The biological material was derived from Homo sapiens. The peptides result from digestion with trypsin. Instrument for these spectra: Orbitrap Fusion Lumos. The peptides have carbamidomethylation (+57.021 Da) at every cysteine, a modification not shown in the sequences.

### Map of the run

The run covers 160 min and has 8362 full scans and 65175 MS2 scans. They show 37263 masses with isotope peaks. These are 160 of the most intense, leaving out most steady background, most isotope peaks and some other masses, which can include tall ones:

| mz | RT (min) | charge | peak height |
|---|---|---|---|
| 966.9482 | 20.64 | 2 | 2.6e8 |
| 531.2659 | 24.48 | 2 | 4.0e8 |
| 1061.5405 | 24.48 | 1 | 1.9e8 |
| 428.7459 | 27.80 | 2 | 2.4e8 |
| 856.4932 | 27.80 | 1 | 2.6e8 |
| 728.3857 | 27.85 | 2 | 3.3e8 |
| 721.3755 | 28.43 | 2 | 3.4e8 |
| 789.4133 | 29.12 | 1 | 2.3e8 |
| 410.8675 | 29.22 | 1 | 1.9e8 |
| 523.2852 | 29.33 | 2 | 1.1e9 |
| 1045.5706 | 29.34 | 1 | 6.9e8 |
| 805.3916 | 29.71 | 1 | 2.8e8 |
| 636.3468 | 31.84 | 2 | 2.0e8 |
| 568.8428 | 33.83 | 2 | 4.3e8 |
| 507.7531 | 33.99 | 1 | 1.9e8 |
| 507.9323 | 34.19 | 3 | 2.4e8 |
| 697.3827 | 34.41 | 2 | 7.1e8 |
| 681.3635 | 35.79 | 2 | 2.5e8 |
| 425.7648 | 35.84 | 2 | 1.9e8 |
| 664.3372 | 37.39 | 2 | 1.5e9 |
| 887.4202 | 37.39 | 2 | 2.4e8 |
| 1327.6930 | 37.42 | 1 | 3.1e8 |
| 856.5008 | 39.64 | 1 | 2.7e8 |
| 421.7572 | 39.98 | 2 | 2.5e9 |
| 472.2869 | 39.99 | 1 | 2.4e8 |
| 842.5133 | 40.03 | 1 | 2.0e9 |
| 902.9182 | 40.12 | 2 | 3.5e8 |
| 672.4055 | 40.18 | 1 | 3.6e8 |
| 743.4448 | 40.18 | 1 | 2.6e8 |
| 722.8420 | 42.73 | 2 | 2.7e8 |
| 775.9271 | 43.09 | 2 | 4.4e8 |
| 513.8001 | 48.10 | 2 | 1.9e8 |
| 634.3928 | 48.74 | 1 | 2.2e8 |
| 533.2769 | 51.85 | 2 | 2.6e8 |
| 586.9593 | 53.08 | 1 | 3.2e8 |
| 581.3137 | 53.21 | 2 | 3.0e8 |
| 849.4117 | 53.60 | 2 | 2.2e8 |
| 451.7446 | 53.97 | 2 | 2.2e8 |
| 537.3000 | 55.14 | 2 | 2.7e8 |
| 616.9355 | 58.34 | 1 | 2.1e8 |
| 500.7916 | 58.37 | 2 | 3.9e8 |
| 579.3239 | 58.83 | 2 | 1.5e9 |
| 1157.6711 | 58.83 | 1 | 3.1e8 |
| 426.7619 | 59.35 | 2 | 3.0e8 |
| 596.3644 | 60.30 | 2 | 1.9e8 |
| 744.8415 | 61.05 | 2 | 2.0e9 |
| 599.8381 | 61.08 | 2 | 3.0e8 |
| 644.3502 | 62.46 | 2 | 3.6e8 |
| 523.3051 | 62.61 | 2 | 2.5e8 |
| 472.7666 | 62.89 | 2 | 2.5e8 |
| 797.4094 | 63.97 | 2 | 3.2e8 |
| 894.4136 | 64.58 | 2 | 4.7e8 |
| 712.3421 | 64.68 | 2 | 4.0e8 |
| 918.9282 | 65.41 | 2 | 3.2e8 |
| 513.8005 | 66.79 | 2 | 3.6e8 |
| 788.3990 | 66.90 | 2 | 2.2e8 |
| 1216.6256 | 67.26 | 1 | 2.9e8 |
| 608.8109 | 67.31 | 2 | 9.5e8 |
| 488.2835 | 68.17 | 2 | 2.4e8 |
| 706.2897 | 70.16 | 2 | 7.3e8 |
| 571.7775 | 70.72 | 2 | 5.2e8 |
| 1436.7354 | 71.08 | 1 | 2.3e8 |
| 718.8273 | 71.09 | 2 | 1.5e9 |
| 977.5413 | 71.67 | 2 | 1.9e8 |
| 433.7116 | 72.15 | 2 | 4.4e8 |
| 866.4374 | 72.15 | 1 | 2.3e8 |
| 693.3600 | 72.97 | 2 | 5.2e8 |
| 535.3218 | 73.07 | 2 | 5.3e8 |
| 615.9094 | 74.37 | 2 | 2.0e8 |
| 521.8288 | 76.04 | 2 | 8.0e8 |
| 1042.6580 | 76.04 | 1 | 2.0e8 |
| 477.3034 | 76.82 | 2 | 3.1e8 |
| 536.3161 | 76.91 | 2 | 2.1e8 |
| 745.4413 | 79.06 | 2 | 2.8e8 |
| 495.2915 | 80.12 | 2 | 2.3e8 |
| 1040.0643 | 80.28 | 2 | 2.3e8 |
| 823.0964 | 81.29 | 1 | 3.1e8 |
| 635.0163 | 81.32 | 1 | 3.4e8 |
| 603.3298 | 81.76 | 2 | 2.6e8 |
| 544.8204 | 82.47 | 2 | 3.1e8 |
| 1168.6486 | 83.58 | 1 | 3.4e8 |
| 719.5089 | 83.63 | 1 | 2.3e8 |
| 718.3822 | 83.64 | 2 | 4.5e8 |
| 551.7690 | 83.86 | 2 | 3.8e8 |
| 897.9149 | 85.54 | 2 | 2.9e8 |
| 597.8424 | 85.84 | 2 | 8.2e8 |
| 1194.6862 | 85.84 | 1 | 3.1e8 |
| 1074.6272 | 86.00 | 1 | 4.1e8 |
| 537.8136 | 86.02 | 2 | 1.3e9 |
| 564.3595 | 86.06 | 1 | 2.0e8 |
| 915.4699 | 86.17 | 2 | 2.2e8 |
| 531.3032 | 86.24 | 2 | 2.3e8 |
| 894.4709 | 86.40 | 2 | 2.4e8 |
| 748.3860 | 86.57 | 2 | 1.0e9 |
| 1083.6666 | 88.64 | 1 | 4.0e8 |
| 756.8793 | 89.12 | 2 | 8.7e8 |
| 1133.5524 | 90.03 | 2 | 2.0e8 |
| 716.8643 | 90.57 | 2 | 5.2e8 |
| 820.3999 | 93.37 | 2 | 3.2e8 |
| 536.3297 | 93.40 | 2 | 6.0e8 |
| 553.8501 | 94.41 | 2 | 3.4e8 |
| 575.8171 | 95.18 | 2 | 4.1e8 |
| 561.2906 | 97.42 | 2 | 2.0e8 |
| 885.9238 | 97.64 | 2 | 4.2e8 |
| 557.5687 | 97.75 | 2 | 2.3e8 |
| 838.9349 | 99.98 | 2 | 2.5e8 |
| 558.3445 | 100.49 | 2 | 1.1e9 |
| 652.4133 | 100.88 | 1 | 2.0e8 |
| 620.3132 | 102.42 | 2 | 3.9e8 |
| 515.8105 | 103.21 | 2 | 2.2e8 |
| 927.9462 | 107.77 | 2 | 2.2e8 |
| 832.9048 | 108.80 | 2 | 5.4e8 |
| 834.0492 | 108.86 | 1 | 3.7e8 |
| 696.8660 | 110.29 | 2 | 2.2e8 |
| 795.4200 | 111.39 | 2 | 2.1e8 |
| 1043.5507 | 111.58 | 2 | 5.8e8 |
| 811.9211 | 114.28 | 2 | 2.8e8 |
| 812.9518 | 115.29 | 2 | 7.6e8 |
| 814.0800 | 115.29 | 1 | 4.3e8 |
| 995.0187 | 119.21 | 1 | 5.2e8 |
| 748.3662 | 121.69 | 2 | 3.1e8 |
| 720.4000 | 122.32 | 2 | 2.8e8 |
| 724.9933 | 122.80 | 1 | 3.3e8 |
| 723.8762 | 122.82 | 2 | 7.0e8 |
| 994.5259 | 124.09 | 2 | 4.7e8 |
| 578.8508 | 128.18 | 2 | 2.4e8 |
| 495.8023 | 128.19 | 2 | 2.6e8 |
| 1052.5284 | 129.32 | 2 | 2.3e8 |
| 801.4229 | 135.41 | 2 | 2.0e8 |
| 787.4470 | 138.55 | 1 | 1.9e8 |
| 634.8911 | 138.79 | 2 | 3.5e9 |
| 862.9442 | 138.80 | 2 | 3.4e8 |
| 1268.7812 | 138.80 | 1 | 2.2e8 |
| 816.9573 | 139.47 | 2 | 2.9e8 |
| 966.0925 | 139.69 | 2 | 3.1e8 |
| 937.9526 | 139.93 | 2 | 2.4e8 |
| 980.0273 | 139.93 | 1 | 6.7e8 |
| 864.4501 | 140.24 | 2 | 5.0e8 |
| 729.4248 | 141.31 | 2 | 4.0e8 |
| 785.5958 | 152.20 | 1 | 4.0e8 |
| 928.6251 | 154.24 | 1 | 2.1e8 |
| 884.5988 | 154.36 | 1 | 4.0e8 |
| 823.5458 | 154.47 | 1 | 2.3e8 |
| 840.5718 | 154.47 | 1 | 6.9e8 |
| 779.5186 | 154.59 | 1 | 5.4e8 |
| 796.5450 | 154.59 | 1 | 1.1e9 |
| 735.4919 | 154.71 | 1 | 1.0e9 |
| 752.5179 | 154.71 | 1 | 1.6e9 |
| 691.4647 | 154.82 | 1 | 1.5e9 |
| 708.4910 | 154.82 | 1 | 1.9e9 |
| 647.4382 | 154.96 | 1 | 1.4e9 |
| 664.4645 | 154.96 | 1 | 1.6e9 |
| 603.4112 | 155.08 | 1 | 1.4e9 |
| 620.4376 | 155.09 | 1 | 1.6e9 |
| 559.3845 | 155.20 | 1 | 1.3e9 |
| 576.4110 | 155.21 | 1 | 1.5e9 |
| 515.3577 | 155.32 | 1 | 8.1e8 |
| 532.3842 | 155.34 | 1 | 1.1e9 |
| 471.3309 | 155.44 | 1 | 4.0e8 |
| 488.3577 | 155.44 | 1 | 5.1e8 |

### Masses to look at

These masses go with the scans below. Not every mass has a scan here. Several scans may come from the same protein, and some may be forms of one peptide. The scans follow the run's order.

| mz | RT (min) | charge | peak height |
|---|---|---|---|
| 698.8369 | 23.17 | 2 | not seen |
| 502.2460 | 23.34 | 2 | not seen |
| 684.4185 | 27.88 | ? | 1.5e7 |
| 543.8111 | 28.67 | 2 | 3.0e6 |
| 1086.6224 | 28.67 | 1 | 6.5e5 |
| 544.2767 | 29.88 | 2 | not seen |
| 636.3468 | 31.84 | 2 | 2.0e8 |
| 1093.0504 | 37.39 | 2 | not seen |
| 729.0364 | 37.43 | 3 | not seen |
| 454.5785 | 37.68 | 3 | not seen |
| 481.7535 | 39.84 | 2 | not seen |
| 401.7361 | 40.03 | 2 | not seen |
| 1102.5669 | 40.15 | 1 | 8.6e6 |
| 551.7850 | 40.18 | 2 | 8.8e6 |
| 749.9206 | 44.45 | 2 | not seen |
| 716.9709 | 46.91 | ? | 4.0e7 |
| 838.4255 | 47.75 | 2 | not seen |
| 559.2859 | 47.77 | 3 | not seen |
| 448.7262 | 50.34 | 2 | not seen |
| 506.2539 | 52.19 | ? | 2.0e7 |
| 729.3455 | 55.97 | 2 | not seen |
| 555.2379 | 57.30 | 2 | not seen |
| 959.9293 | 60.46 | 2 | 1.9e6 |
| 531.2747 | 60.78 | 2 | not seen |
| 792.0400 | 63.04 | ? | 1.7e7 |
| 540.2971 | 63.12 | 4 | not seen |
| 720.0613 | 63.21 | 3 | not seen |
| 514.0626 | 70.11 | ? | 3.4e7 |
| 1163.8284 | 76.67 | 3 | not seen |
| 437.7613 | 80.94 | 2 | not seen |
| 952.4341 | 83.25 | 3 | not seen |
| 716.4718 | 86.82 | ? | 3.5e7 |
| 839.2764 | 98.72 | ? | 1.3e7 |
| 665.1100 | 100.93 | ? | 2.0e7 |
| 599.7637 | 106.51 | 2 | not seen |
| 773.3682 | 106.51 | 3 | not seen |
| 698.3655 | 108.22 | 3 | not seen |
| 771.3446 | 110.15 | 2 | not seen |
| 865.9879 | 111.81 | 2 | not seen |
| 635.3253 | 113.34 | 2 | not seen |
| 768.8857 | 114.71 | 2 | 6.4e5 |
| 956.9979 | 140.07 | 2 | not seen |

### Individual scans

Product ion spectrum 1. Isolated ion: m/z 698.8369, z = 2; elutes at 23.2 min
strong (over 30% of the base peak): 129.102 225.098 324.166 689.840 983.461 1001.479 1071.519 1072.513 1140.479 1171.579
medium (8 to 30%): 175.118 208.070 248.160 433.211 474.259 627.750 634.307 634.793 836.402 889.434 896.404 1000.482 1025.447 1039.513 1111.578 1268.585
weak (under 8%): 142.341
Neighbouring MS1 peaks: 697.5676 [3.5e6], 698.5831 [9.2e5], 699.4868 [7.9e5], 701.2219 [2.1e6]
What each peak is: 175.118 -> y1, 474.259 -> y4, 634.793 -> y11 2+, 689.840 -> precursor-H2O 2+, 896.404 -> y8, 1025.447 -> y9, 1140.479 -> y10, 1268.585 -> y11
First choice: KKDEGSYDLGER - 99%
From: Syndecan-2 (SDC2, P34741)

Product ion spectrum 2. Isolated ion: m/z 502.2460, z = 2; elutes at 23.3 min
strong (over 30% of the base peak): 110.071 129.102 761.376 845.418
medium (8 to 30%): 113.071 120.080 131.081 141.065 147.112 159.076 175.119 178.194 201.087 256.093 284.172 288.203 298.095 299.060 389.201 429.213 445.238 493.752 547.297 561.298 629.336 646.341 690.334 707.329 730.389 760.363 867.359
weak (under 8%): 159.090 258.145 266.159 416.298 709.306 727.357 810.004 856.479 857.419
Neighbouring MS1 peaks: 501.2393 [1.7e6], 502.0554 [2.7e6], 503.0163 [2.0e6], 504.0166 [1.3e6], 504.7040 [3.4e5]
What each peak is: 110.071 -> H immonium, 129.102 -> y1-H2O, 131.081 -> a2, 141.065 -> b2-H2O, 147.112 -> y1, 159.076 -> b2, 256.093 -> b3-H2O, 266.159 -> y2-H2O, 284.172 -> y2, 629.336 -> y5, 730.389 -> y6, 845.418 -> y7
First choice: GTDTTMLHK - 99%
From: Unconventional myosin-VIIa (MYO7A, Q13402)

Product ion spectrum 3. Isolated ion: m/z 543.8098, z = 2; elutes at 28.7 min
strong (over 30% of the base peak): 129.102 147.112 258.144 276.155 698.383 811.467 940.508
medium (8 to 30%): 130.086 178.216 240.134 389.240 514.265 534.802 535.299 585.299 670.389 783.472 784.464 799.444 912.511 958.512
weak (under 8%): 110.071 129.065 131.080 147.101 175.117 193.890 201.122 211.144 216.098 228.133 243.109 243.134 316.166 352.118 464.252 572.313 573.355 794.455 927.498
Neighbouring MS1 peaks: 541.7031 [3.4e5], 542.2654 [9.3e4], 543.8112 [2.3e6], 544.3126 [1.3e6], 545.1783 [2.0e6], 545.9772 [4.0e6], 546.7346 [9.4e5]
What each peak is: 129.102 -> y1-H2O, 130.086 -> y1-NH3, 147.112 -> y1, 243.134 -> int. LE, 258.144 -> y2-H2O, 276.155 -> y2, 389.240 -> y3, 514.265 -> b4, 534.802 -> precursor-H2O 2+, 535.299 -> precursor-NH3 2+, 573.355 -> y5, 585.299 -> b5, 670.389 -> a6, 698.383 -> b6, 783.472 -> a7, 811.467 -> b7, 912.511 -> y8-H2O, 940.508 -> b8
First choice: RVEEAILEK - 99%
From: Coiled-coil domain-containing protein 127 (CCDC127, Q96BQ5)

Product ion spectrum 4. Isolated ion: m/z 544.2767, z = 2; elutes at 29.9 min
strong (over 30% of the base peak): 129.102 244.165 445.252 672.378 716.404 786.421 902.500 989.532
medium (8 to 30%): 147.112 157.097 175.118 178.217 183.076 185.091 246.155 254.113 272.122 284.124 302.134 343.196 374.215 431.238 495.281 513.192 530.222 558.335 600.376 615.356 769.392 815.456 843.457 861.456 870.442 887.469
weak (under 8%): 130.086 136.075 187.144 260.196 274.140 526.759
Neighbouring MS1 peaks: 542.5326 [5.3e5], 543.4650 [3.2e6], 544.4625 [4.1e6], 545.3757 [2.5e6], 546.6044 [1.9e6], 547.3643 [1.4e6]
What each peak is: 175.118 -> y1, 183.076 -> b2-H2O, 246.155 -> y2, 274.140 -> a3, 284.124 -> b3-H2O, 302.134 -> b3, 374.215 -> y3, 445.252 -> y4, 513.192 -> b5-NH3, 530.222 -> b5, 558.335 -> y5, 672.378 -> y6, 769.392 -> y7-NH3, 786.421 -> y7, 870.442 -> y8-NH3, 887.469 -> y8
First choice: [Acetyl]-SATNNIAQAR - 99%
From: Guanine nucleotide-binding protein G(I)/G(S)/G(O) subunit gamma-7 (GNG7, O60262)

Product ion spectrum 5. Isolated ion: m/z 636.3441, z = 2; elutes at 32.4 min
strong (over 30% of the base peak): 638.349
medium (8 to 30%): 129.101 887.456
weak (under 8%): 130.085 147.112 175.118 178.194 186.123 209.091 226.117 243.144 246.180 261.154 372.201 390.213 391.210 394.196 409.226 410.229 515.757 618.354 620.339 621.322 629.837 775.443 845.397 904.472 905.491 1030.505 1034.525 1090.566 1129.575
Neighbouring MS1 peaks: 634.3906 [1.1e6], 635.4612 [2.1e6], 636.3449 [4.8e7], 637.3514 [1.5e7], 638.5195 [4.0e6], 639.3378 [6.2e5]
What each peak is: -
First choice: no confident match

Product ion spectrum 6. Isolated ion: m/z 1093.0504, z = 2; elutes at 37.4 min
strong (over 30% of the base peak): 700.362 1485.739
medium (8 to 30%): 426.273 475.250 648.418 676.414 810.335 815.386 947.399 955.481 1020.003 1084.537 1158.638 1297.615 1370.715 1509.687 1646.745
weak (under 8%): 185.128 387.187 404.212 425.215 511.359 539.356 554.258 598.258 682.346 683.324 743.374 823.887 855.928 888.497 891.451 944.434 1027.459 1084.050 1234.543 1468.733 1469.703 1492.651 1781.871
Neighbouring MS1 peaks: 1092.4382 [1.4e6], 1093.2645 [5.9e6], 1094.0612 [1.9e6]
What each peak is: 185.128 -> b2, 387.187 -> y3-NH3, 404.212 -> y3, 425.215 -> int. PQAQ, 426.273 -> b4, 475.250 -> y4, 511.359 -> a5, 539.356 -> b5, 554.258 -> int. PQAQE, 648.418 -> a6, 676.414 -> b6, 682.346 -> y6-H2O, 683.324 -> y6-NH3, 700.362 -> y6, 743.374 -> b13 2+, 815.386 -> y7, 823.887 -> y14 2+, 855.928 -> b15 2+, 888.497 -> b8, 891.451 -> b16 2+, 944.434 -> y16 2+, 955.481 -> b17 2+, 1020.003 -> b18 2+, 1027.459 -> y9, 1084.050 -> precursor-H2O 2+, 1084.537 -> precursor-NH3 2+, 1158.638 -> b10, 1297.615 -> y11, 1370.715 -> b12, 1468.733 -> b13-NH3, 1485.739 -> b13, 1492.651 -> y13-NH3, 1509.687 -> y13, 1646.745 -> y14, 1781.871 -> b16
First choice: LALQLHPDRNPDDPQAQEK - 99%
From: DnaJ homolog subfamily B member 11 (DNAJB11, Q9UBS4)

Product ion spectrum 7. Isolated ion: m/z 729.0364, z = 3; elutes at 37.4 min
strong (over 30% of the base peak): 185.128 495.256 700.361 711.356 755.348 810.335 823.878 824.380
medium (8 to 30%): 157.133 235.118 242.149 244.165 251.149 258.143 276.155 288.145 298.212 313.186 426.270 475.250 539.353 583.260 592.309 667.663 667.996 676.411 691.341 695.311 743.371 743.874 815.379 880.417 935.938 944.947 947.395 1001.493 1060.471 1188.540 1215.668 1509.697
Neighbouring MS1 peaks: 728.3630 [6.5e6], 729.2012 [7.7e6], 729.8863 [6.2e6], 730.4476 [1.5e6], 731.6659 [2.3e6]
Same neutral mass as scan 6, in a different charge state and at about the same time. The peaks in common include scan 6's b5, b6, b13 2+, y4, y6, y7, y13 and y14 2+.
What each peak is: 157.133 -> a2, 185.128 -> b2, 235.118 -> int. HP, 242.149 -> int. LQ, 251.149 -> int. LH, 258.143 -> y2-H2O, 276.155 -> y2, 298.212 -> b3, 313.186 -> int. ALQ, 426.270 -> b4, 475.250 -> y4, 539.353 -> b5, 667.663 -> y17 3+, 667.996 -> y17 3+ iso1, 676.411 -> b6, 691.341 -> y18 3+, 695.311 -> int. PDRNPD, 700.361 -> y6, 743.371 -> b13 2+, 743.874 -> b13 2+ iso1, 755.348 -> y13 2+, 815.379 -> y7, 823.878 -> y14 2+, 824.380 -> y14 2+ iso1, 880.417 -> y15 2+, 935.938 -> y16-NH3 2+, 1509.697 -> y13
First choice: LALQLHPDRNPDDPQAQEK - 99%
From: DnaJ homolog subfamily B member 11 (DNAJB11, Q9UBS4)

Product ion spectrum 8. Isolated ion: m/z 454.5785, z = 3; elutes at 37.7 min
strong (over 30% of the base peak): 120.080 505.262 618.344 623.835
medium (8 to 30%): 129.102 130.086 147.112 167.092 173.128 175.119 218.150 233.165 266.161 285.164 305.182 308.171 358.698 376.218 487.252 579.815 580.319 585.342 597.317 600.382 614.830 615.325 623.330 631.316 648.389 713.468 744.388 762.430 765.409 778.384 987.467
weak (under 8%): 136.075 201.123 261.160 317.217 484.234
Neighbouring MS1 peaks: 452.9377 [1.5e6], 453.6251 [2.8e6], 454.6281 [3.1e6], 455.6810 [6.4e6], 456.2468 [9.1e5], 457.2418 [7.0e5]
What each peak is: 120.080 -> F immonium, 129.102 -> y1-H2O, 130.086 -> y1-NH3, 147.112 -> y1, 201.123 -> y2-NH3, 218.150 -> y2, 233.165 -> int. LF-CO, 261.160 -> int. LF, 266.161 -> b2, 305.182 -> y3, 376.218 -> y4, 484.234 -> b4, 487.252 -> y5-H2O, 505.262 -> y5, 597.317 -> b5, 618.344 -> y6, 744.388 -> b6, 765.409 -> y7
First choice: KHSMLFIEASAK - 99%
From: Ras-related protein Rab-18 (RAB18, Q9NP72)

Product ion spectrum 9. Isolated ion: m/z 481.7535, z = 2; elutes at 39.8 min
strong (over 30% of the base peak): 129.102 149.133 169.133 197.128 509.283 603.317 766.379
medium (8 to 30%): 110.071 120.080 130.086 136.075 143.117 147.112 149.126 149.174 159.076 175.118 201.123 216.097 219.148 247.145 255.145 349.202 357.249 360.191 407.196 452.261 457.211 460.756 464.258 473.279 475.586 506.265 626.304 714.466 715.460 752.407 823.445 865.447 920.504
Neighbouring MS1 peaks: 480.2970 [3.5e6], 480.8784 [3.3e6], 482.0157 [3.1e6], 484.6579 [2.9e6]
What each peak is: 129.102 -> y1-H2O, 130.086 -> y1-NH3, 136.075 -> Y immonium, 147.112 -> y1, 169.133 -> a2, 197.128 -> b2, 360.191 -> b3, 407.196 -> y3, 457.211 -> int. PVME, 506.265 -> y4, 603.317 -> y5, 766.379 -> y6, 865.447 -> y7
First choice: PVYPVMEK - 99%
From: Sodium- and chloride-dependent GABA transporter 2 (SLC6A13, Q9NSD5)

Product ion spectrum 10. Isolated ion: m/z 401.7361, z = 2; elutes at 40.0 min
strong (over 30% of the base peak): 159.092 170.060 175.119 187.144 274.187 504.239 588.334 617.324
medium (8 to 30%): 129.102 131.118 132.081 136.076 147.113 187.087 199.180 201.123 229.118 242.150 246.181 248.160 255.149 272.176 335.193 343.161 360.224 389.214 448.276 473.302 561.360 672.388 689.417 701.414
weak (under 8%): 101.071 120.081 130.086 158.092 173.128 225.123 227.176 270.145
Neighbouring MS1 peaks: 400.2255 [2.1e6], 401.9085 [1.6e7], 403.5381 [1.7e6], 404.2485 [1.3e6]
What each peak is: 129.102 -> y1-H2O, 130.086 -> y1-NH3, 147.113 -> y1, 187.144 -> a2, 246.181 -> y2, 343.161 -> int. DIN, 360.224 -> y3, 473.302 -> y4, 588.334 -> y5, 701.414 -> y6
First choice: TLDINVK - 99%
From: Dehydrogenase/reductase SDR family member 4 (DHRS4, Q9BTZ2) (or a close relative)

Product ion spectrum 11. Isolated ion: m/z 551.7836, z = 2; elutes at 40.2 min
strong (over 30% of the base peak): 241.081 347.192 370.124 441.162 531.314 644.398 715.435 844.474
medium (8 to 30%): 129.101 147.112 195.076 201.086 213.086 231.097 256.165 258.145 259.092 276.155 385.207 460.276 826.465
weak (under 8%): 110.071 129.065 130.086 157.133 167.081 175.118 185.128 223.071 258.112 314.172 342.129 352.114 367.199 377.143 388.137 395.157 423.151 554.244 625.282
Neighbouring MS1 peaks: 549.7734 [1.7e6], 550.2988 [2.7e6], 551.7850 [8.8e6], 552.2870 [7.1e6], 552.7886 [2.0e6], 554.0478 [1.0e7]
What each peak is: 129.101 -> y1-H2O, 130.086 -> y1-NH3, 147.112 -> y1, 157.133 -> int. AI-CO, 185.128 -> int. AI, 201.086 -> int. EA, 231.097 -> a2, 241.081 -> b2-H2O, 256.165 -> int. AIA, 258.145 -> y2-H2O, 259.092 -> b2, 276.155 -> y2, 314.172 -> int. EAI, 347.192 -> y3, 370.124 -> b3-H2O, 385.207 -> int. EAIA, 388.137 -> b3, 441.162 -> b4-H2O, 460.276 -> y4, 531.314 -> y5, 554.244 -> b5-H2O, 625.282 -> b6-H2O, 644.398 -> y6, 715.435 -> y7, 826.465 -> y8-H2O, 844.474 -> y8
First choice: EEEAIALAEK - 99%
From: Ras-related protein Rab-27A (RAB27A, P51159)

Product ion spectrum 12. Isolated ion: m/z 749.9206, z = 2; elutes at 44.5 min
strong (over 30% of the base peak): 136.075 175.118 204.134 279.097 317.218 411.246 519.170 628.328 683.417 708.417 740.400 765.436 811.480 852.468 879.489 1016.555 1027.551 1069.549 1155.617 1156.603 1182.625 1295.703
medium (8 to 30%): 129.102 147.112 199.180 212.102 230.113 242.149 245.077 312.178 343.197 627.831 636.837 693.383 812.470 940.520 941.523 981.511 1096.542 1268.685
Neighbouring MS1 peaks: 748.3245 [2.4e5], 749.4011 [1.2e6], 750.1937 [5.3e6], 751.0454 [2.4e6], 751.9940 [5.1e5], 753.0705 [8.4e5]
What each peak is: 129.102 -> y1-H2O, 136.075 -> Y immonium, 147.112 -> y1, 199.180 -> a2, 204.134 -> y2, 317.218 -> y3, 627.831 -> y12-H2O 2+, 628.328 -> y12-NH3 2+, 636.837 -> y12 2+, 693.383 -> y13 2+, 879.489 -> y9, 1016.555 -> y10, 1069.549 -> b10, 1182.625 -> b11, 1295.703 -> b12
First choice: ILQQHGYATGLIGK - 99%
From: Arylsulfatase D (ARSD, P51689)
Further peaks fit a co-eluting peptide: QTLQSEQPLQVAR, charge 2, m/z 749.40; its peaks: 175.118 -> y1, 230.113 -> b2, 343.197 -> b3, 683.417 -> y6, 811.480 -> y7, 940.520 -> y8, 1027.551 -> y9, 1155.617 -> y10

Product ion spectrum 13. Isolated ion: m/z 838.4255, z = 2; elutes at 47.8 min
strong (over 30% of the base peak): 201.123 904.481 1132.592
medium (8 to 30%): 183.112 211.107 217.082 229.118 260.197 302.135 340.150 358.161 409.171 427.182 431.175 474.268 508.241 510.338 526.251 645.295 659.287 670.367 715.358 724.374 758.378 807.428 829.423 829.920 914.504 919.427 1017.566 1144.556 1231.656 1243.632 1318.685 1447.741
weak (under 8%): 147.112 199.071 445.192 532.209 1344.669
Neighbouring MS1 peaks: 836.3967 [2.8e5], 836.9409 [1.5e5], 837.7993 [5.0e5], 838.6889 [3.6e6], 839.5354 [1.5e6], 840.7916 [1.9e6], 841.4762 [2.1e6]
What each peak is: 147.112 -> y1, 199.071 -> int. ES-H2O, 201.123 -> a2, 211.107 -> b2-H2O, 217.082 -> int. ES, 229.118 -> b2, 260.197 -> y2, 302.135 -> int. SVD, 340.150 -> b3-H2O, 358.161 -> b3, 427.182 -> b4-H2O, 431.175 -> int. ESVD, 445.192 -> b4, 510.338 -> y4, 526.251 -> b5-H2O, 532.209 -> int. PHCH, 645.295 -> int. PHCHL, 659.287 -> b6, 670.367 -> y5, 715.358 -> y12-H2O 2+, 724.374 -> y12 2+, 758.378 -> int. PHCHLI, 807.428 -> y6, 829.423 -> precursor-H2O 2+, 829.920 -> precursor-NH3 2+, 904.481 -> y7, 1017.566 -> y8, 1132.592 -> y9, 1231.656 -> y10, 1318.685 -> y11, 1447.741 -> y12
First choice: EVESVDLPHCHLIK - 99%
From: Serum paraoxonase/arylesterase 2 (PON2, Q15165)

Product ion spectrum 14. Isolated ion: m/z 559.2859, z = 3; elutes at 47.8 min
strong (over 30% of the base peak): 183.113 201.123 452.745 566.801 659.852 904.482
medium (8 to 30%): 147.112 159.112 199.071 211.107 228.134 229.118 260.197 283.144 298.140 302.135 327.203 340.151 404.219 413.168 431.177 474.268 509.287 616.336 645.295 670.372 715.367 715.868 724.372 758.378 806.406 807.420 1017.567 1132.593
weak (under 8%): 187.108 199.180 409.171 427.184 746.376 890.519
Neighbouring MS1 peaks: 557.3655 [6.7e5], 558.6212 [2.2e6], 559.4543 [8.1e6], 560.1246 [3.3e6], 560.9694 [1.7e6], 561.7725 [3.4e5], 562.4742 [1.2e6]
The same neutral mass as scan 13, in a different charge state and at about the same time. The peaks in common include scan 13's b2, y1, y2, y5, y7, y8, y9 and y12 2+.
What each peak is: 147.112 -> y1, 159.112 -> int. SV-CO, 187.108 -> int. SV, 201.123 -> a2, 211.107 -> b2-H2O, 229.118 -> b2, 260.197 -> y2, 302.135 -> int. SVD, 340.151 -> b3-H2O, 404.219 -> y6 2+, 427.184 -> b4-H2O, 431.177 -> int. ESVD, 452.745 -> y7 2+, 509.287 -> y8 2+, 566.801 -> y9 2+, 616.336 -> y10 2+, 645.295 -> int. PHCHL, 659.852 -> y11 2+, 670.372 -> y5, 715.367 -> y12-H2O 2+, 715.868 -> y12-H2O 2+ iso1, 724.372 -> y12 2+, 758.378 -> int. PHCHLI, 904.482 -> y7, 1017.567 -> y8, 1132.593 -> y9
First choice: EVESVDLPHCHLIK - 99%
From: Serum paraoxonase/arylesterase 2 (PON2, Q15165)

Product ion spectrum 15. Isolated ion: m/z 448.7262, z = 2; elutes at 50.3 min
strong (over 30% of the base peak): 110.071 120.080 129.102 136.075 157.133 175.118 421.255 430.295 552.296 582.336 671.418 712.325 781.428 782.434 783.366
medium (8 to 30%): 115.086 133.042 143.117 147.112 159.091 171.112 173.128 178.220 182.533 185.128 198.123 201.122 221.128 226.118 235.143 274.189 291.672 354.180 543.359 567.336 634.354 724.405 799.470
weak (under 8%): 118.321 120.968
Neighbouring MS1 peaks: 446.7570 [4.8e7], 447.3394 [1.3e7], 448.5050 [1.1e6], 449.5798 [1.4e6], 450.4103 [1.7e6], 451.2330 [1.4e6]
What each peak is: 120.080 -> F immonium, 133.042 -> C(cam) immonium, 157.133 -> a2, 175.118 -> y1, 185.128 -> b2, 274.189 -> y2, 421.255 -> y3, 552.296 -> y4, 712.325 -> y5, 783.366 -> y6
First choice: IACMFVR - 99%
From: Alpha/beta hydrolase domain-containing protein 17B (ABHD17B, Q5VST6)

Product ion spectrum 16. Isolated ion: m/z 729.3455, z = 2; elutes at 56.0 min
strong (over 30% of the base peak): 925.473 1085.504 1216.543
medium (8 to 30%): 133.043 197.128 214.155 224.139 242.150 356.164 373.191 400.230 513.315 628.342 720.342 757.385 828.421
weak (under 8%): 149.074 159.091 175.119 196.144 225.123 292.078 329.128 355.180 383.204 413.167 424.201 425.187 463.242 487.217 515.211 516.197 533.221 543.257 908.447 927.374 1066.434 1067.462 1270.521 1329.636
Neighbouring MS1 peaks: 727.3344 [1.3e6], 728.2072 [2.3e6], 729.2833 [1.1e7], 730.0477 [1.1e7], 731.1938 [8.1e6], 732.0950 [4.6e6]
What each peak is: 133.043 -> C(cam) immonium, 175.119 -> y1, 214.155 -> a2, 224.139 -> b2-H2O, 225.123 -> b2-NH3, 242.150 -> b2, 292.078 -> int. MC, 329.128 -> int. CPA, 355.180 -> b3-H2O, 356.164 -> b3-NH3, 373.191 -> b3, 383.204 -> y3-NH3, 400.230 -> y3, 413.167 -> int. PAED, 463.242 -> y8 2+, 513.315 -> y4, 515.211 -> b4-H2O, 516.197 -> b4-NH3, 533.221 -> b4, 543.257 -> y9 2+, 628.342 -> y5, 720.342 -> precursor-H2O 2+, 757.385 -> y6, 828.421 -> y7, 908.447 -> y8-NH3, 925.473 -> y8, 927.374 -> b8-H2O, 1085.504 -> y9, 1216.543 -> y10, 1329.636 -> y11
First choice: QLMCPAEDLPQR - 99%
From: Sodium- and chloride-dependent GABA transporter 2 (SLC6A13, Q9NSD5)

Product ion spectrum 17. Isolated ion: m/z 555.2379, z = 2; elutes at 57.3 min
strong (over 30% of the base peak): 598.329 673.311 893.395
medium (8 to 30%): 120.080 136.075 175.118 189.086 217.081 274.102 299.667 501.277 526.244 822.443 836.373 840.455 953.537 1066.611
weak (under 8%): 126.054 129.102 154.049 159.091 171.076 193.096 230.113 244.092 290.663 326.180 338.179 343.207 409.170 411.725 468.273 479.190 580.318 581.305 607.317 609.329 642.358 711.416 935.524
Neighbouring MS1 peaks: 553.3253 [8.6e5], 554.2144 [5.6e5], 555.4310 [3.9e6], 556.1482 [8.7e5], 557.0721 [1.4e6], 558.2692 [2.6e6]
What each peak is: 120.080 -> F immonium, 136.075 -> Y immonium, 175.118 -> y1, 189.086 -> a2, 217.081 -> b2, 274.102 -> b3, 338.179 -> y2, 526.244 -> y4, 673.311 -> y5, 836.373 -> y6, 893.395 -> y7
First choice: SEGYFGMYR - 99%
From: Mitochondrial glutamate carrier 1 (SLC25A22, Q9H936)
Further peaks fit a co-eluting peptide: KGQGLTGPTLLPGTPAR, charge 3, m/z 555.32; its peaks: 343.207 -> y3, 501.277 -> y5, 598.329 -> y6, 642.358 -> b7, 711.416 -> y7, 840.455 -> b9, 953.537 -> b10

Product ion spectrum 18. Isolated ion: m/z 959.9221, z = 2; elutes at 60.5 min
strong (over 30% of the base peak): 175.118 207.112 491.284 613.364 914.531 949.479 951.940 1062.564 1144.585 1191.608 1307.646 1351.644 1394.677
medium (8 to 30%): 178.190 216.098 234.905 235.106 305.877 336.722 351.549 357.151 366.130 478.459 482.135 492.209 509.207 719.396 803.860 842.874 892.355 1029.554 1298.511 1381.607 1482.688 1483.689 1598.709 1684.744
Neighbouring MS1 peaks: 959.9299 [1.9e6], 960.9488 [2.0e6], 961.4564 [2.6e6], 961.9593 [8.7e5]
What each peak is: 207.112 -> a2, 235.106 -> b2, 366.130 -> int. YSD, 491.284 -> y4, 719.396 -> y6, 842.874 -> y14 2+, 949.479 -> y8, 1062.564 -> y9, 1191.608 -> y10, 1351.644 -> y11, 1482.688 -> y12, 1483.689 -> y12 iso1, 1684.744 -> y14
First choice: AYSDMCELTEEVSEKK - 99%
From: Regulator of microtubule dynamics protein 3 (RMDN3, Q96TC7)

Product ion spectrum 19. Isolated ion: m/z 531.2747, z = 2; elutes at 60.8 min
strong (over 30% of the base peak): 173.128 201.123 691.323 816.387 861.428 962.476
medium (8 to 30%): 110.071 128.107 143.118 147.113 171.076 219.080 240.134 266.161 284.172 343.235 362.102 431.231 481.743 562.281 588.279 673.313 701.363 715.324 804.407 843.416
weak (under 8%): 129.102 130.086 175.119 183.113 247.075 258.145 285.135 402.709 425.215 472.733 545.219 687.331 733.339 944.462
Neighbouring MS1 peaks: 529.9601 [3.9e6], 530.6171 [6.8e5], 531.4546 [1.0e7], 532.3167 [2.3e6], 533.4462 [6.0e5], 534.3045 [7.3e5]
What each peak is: 110.071 -> H immonium, 129.102 -> y1-H2O, 130.086 -> y1-NH3, 147.113 -> y1, 173.128 -> a2, 183.113 -> b2-H2O, 201.123 -> b2, 240.134 -> b3-H2O, 258.145 -> b3, 266.161 -> y2-H2O, 284.172 -> y2, 285.135 -> int. FH, 402.709 -> y6 2+, 472.733 -> y8-H2O 2+, 481.743 -> y8 2+, 545.219 -> int. EMFH, 562.281 -> y4, 673.313 -> y5-H2O, 691.323 -> y5, 804.407 -> y6, 843.416 -> y7-H2O, 861.428 -> y7, 944.462 -> y8-H2O, 962.476 -> y8
First choice: VTGIEMFHK - 99%
From: Elongation factor Tu, mitochondrial (TUFM, P49411)

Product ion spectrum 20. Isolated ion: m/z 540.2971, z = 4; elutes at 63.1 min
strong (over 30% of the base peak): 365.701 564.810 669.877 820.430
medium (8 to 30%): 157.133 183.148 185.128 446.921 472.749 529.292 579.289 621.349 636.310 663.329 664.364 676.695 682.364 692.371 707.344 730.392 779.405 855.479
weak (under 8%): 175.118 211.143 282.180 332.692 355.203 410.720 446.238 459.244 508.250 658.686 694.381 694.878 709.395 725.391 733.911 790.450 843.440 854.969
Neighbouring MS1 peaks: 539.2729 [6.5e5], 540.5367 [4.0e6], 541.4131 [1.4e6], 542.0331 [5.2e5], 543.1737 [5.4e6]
What each peak is: 157.133 -> a2, 175.118 -> y1, 183.148 -> int. PL-CO, 185.128 -> b2, 211.143 -> int. PL, 282.180 -> int. PLA, 365.701 -> y6 2+, 410.720 -> b8 2+, 446.238 -> y4, 446.921 -> y12 3+, 459.244 -> b9 2+, 472.749 -> y8 2+, 508.250 -> int. HELQ, 529.292 -> y9 2+, 564.810 -> y10 2+, 579.289 -> b6, 621.349 -> y11 2+, 658.686 -> y18 3+, 669.877 -> y12 2+, 682.364 -> y19 3+, 692.371 -> b7, 725.391 -> y13-NH3 2+, 730.392 -> y6, 733.911 -> y13 2+, 790.450 -> y14 2+, 820.430 -> b8, 854.969 -> y15 2+
First choice: LAAGHELQPLAIVDQRPSSR - 99%
From: Gap junction alpha-1 protein (GJA1, P17302)

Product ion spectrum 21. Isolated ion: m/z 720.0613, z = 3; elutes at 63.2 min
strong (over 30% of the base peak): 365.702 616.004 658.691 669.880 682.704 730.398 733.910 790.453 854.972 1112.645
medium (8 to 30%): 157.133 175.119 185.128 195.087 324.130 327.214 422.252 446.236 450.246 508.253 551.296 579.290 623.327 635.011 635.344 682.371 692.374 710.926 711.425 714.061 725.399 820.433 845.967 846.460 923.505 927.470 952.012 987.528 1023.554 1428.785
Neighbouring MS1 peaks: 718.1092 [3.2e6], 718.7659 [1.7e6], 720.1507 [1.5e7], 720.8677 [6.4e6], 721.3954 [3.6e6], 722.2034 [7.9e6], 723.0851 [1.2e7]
Same neutral mass as scan 20, at another charge and at about the same time. Recurring here: scan 20's y6, y6 2+, y12 2+, y13 2+, y14 2+, y15 2+, y18 3+ and y19 3+.
What each peak is: 157.133 -> a2, 175.119 -> y1, 185.128 -> b2, 195.087 -> int. GH, 324.130 -> int. GHE, 365.702 -> y6 2+, 422.252 -> a5, 446.236 -> y4, 450.246 -> b5, 508.253 -> int. HELQ, 551.296 -> a6, 579.290 -> b6, 635.011 -> y17 3+, 635.344 -> y17 3+ iso1, 658.691 -> y18 3+, 669.880 -> y12 2+, 682.371 -> y19 3+, 682.704 -> y19 3+ iso1, 692.374 -> b7, 714.061 -> precursor-H2O 3+, 725.399 -> y13-NH3 2+, 730.398 -> y6, 733.910 -> y13 2+, 790.453 -> y14 2+, 820.433 -> b8, 845.967 -> y15-H2O 2+, 846.460 -> y15-NH3 2+, 854.972 -> y15 2+, 923.505 -> y16 2+, 927.470 -> y8-NH3, 952.012 -> y17 2+, 987.528 -> y18 2+, 1428.785 -> b14
First choice: LAAGHELQPLAIVDQRPSSR - 99%
From: Gap junction alpha-1 protein (GJA1, P17302)

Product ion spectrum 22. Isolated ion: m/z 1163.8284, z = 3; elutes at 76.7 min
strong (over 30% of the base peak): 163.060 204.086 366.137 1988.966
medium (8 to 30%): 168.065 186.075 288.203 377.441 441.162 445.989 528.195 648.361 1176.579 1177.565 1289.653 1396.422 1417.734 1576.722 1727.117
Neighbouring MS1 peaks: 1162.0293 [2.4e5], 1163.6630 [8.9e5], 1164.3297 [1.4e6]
What each peak is: -
First choice: no peptide assigned

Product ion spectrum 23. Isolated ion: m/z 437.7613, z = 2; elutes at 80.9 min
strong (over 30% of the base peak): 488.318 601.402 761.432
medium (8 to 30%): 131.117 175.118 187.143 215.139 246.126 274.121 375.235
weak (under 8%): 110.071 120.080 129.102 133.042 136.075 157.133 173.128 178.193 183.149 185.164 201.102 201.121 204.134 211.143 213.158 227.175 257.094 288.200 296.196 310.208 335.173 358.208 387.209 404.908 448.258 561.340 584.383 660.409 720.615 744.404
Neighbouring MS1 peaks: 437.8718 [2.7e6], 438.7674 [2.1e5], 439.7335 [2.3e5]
What each peak is: 133.042 -> C(cam) immonium, 173.128 -> int. LS-CO, 175.118 -> y1, 201.121 -> int. LS, 227.175 -> int. LL, 246.126 -> a2, 274.121 -> b2, 288.200 -> y2, 358.208 -> y3-NH3, 375.235 -> y3, 387.209 -> b3, 488.318 -> y4, 601.402 -> y5, 744.404 -> y6-NH3, 761.432 -> y6
First choice: ICLLSLR - 99%
From: Protein PALS1 (PALS1, Q8N3R9)
Further peaks fit a co-eluting peptide: TLVLLMGK, charge 2, m/z 437.77; its peaks: 204.134 -> y2, 215.139 -> b2, 335.173 -> y3, 448.258 -> y4, 561.340 -> y5, 660.409 -> y6

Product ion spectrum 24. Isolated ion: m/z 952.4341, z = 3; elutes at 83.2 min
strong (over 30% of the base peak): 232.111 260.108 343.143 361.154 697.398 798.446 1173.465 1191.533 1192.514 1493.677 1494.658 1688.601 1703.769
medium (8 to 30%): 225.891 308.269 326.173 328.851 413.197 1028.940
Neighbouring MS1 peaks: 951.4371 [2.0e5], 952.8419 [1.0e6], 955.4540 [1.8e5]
What each peak is: 232.111 -> a2, 260.108 -> b2, 326.173 -> int. PLD, 343.143 -> b3-H2O, 361.154 -> b3, 697.398 -> y7, 798.446 -> y8, 1191.533 -> y22 2+, 1493.677 -> y14
First choice: CVTLPLDSPESYPCGDEHTPSPIAGR - 90%
From: Plexin-B3 (PLXNB3, Q9ULL4)

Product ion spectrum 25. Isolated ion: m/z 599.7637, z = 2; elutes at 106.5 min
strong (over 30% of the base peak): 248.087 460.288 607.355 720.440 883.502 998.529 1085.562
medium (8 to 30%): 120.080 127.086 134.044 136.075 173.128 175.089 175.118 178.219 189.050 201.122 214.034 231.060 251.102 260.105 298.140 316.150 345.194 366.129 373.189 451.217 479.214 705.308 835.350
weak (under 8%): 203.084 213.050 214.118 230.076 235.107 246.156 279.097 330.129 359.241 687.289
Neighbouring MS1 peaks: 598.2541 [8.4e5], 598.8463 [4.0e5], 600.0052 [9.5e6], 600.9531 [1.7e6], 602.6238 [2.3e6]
What each peak is: 120.080 -> F immonium, 134.044 -> y1, 175.089 -> a2, 203.084 -> b2, 230.076 -> y2-H2O, 231.060 -> y2-NH3, 248.087 -> y2, 260.105 -> b3, 330.129 -> y3-NH3, 345.194 -> a4, 373.189 -> b4, 687.289 -> b7-H2O, 705.308 -> b7, 835.350 -> b8-NH3
First choice: AMGIMNSFVND - 99%
From: Histone H2B type 1-J (H2BC11, P06899) (or a close relative)

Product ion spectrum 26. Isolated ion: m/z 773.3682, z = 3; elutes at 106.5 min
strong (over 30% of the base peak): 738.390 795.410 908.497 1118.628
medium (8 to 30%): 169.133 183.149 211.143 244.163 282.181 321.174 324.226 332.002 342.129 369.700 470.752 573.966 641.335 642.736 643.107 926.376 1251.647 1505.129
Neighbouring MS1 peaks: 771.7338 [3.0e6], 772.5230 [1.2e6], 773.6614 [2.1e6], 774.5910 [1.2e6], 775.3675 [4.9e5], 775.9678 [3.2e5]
What each peak is: 183.149 -> int. PL-CO, 211.143 -> int. PL, 321.174 -> y7 2+, 324.226 -> int. PLL, 342.129 -> int. PED, 369.700 -> y8 2+, 641.335 -> y7, 738.390 -> y8, 795.410 -> y9, 908.497 -> y10, 1118.628 -> y12
First choice: [Acetyl]-MTPEDPEETQPLLGPPGGSAPR - 60%
From: Solute carrier family 2, facilitated glucose transporter member 8 (SLC2A8, Q9NY64), if the peptide is right

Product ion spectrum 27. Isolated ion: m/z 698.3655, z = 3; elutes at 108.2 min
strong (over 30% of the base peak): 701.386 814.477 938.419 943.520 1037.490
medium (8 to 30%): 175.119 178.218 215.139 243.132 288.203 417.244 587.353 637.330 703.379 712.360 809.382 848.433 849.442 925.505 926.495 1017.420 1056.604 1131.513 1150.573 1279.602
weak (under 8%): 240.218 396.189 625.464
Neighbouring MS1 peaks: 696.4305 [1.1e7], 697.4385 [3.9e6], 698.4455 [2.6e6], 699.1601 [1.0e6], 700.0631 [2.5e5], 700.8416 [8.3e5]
What each peak is: 175.119 -> y1, 215.139 -> int. LE-CO, 243.132 -> int. LE, 288.203 -> y2, 396.189 -> b8-H2O 2+, 417.244 -> y3, 587.353 -> y5, 637.330 -> b6, 809.382 -> b8, 814.477 -> y7, 925.505 -> y8-H2O, 926.495 -> y8-NH3, 938.419 -> b9, 943.520 -> y8, 1037.490 -> b10, 1056.604 -> y9, 1150.573 -> b11
First choice: SGLLHEGDEVLEINGIEIR - 99%
From: Protein PALS1 (PALS1, Q8N3R9)

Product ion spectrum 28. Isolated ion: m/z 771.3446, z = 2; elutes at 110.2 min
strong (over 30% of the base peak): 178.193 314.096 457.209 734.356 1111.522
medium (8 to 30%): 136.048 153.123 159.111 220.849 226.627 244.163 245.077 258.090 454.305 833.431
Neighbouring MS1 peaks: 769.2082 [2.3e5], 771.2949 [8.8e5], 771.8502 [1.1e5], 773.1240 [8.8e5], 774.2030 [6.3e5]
What each peak is: 245.077 -> b2, 314.096 -> b3-H2O, 457.209 -> int. PMLD, 734.356 -> y6, 833.431 -> y7, 1111.522 -> y9
First choice: DESVDYVPMLDMK - 90%
From: Platelet-derived growth factor receptor beta (PDGFRB, P09619)

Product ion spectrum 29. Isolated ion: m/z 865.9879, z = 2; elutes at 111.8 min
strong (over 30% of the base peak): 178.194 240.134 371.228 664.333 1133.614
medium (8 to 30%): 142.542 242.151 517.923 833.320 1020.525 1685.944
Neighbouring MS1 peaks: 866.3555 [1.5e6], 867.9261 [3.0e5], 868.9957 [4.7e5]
What each peak is: 240.134 -> b2-H2O, 242.151 -> int. IQ, 371.228 -> b3, 664.333 -> y6, 1020.525 -> y10, 1133.614 -> y11
First choice: EKIQVLGSLVSLEMGK - 90%
From: Alpha-aminoadipic semialdehyde dehydrogenase (ALDH7A1, P49419)

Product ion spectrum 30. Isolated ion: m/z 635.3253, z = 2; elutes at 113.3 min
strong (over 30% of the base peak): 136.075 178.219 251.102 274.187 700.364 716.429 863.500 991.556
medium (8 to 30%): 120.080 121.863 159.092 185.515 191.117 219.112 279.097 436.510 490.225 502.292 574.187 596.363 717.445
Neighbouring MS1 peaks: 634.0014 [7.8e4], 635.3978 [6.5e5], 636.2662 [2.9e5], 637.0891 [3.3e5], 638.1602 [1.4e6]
What each peak is: 120.080 -> F immonium, 136.075 -> Y immonium, 251.102 -> a2, 274.187 -> y2, 279.097 -> b2, 716.429 -> y6, 863.500 -> y7, 991.556 -> y8
First choice: DYQFTILDVR - 99%
From: Holocytochrome c-type synthase (HCCS, P53701)

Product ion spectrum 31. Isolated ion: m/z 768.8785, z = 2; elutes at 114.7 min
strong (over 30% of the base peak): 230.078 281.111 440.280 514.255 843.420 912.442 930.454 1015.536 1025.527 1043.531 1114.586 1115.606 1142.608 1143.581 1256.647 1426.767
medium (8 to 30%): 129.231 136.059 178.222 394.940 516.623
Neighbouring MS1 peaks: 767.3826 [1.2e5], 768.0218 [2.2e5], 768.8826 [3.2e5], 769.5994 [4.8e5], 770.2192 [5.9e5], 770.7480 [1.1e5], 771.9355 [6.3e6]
What each peak is: 230.078 -> int. ND, 281.111 -> y2, 514.255 -> b4, 843.420 -> b7, 912.442 -> b8-H2O, 930.454 -> b8, 1015.536 -> a9, 1025.527 -> b9-H2O, 1043.531 -> b9, 1142.608 -> b10, 1256.647 -> b11
First choice: RLEDLSESIVNDF - 99%
From: Transmembrane emp24 domain-containing protein 10 (TMED10, P49755)

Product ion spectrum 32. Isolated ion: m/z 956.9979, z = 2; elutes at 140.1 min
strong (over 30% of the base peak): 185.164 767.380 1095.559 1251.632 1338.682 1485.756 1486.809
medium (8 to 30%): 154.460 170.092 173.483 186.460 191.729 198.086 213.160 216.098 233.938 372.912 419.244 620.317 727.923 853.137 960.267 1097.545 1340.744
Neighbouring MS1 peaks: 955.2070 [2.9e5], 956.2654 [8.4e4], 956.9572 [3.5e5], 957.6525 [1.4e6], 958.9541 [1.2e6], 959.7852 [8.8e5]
What each peak is: 185.164 -> a2, 198.086 -> int. NT-H2O, 213.160 -> b2, 216.098 -> int. NT, 419.244 -> y3, 620.317 -> y5, 767.380 -> y6, 1095.559 -> y9, 1251.632 -> y11, 1338.682 -> y12, 1485.756 -> y13
First choice: LVNTFSGVTNLFSNPFR - 99%
From: 85/88 kDa calcium-independent phospholipase A2 (PLA2G6, O60733)

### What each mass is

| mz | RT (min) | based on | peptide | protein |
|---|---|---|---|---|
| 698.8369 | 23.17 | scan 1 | KKDEGSYDLGER | SDC2 |
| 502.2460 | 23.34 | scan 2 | GTDTTMLHK | MYO7A |
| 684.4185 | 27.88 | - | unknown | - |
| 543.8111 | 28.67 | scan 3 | RVEEAILEK | CCDC127 |
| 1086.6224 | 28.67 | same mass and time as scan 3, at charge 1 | RVEEAILEK | CCDC127 |
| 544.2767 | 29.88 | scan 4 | [Acetyl]-SATNNIAQAR | GNG7 |
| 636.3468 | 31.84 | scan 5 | unknown | - |
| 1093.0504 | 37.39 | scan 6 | LALQLHPDRNPDDPQAQEK | DNAJB11 |
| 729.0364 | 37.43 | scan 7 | LALQLHPDRNPDDPQAQEK | DNAJB11 |
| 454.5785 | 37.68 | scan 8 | KHSMLFIEASAK | RAB18 |
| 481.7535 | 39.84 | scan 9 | PVYPVMEK | SLC6A13 |
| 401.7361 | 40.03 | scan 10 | TLDINVK | DHRS4 (or a close relative) |
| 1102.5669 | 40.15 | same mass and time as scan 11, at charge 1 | EEEAIALAEK | RAB27A |
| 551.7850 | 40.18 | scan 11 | EEEAIALAEK | RAB27A |
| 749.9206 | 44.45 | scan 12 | ILQQHGYATGLIGK | ARSD |
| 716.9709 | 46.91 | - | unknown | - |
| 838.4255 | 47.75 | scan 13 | EVESVDLPHCHLIK | PON2 |
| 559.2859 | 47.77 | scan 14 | EVESVDLPHCHLIK | PON2 |
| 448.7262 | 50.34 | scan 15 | IACMFVR | ABHD17B |
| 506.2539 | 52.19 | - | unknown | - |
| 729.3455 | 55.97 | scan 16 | QLMCPAEDLPQR | SLC6A13 |
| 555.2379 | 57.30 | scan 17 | SEGYFGMYR | SLC25A22 |
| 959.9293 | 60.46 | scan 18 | AYSDMCELTEEVSEKK | RMDN3 |
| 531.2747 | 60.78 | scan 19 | VTGIEMFHK | TUFM |
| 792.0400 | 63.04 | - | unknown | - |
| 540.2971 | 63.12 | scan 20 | LAAGHELQPLAIVDQRPSSR | GJA1 |
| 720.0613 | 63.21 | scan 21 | LAAGHELQPLAIVDQRPSSR | GJA1 |
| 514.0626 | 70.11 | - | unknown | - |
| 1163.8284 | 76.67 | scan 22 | unknown | - |
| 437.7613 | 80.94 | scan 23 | ICLLSLR | PALS1 |
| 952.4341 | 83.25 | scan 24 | CVTLPLDSPESYPCGDEHTPSPIAGR | PLXNB3 |
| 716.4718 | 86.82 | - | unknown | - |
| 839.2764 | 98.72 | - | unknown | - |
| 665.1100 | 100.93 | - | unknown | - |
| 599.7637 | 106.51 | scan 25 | AMGIMNSFVND | H2BC11 (or a close relative) |
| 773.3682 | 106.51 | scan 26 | [Acetyl]-MTPEDPEETQPLLGPPGGSAPR (uncertain) | SLC2A8, if the peptide is right |
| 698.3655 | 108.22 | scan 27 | SGLLHEGDEVLEINGIEIR | PALS1 |
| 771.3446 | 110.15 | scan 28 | DESVDYVPMLDMK | PDGFRB |
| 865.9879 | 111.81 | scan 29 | EKIQVLGSLVSLEMGK | ALDH7A1 |
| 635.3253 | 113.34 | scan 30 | DYQFTILDVR | HCCS |
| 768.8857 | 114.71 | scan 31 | RLEDLSESIVNDF | TMED10 |
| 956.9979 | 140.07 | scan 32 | LVNTFSGVTNLFSNPFR | PLA2G6 |

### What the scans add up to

- Scans 9 and 16: 2 peptides of Sodium- and chloride-dependent GABA transporter 2 (SLC6A13, Q9NSD5). These scans cover residues 16-23 and 566-577 of its 602 residues.
- Scans 23 and 27: 2 peptides of Protein PALS1 (PALS1, Q8N3R9). These scans cover residues 292-310 and 572-578 of its 675 residues.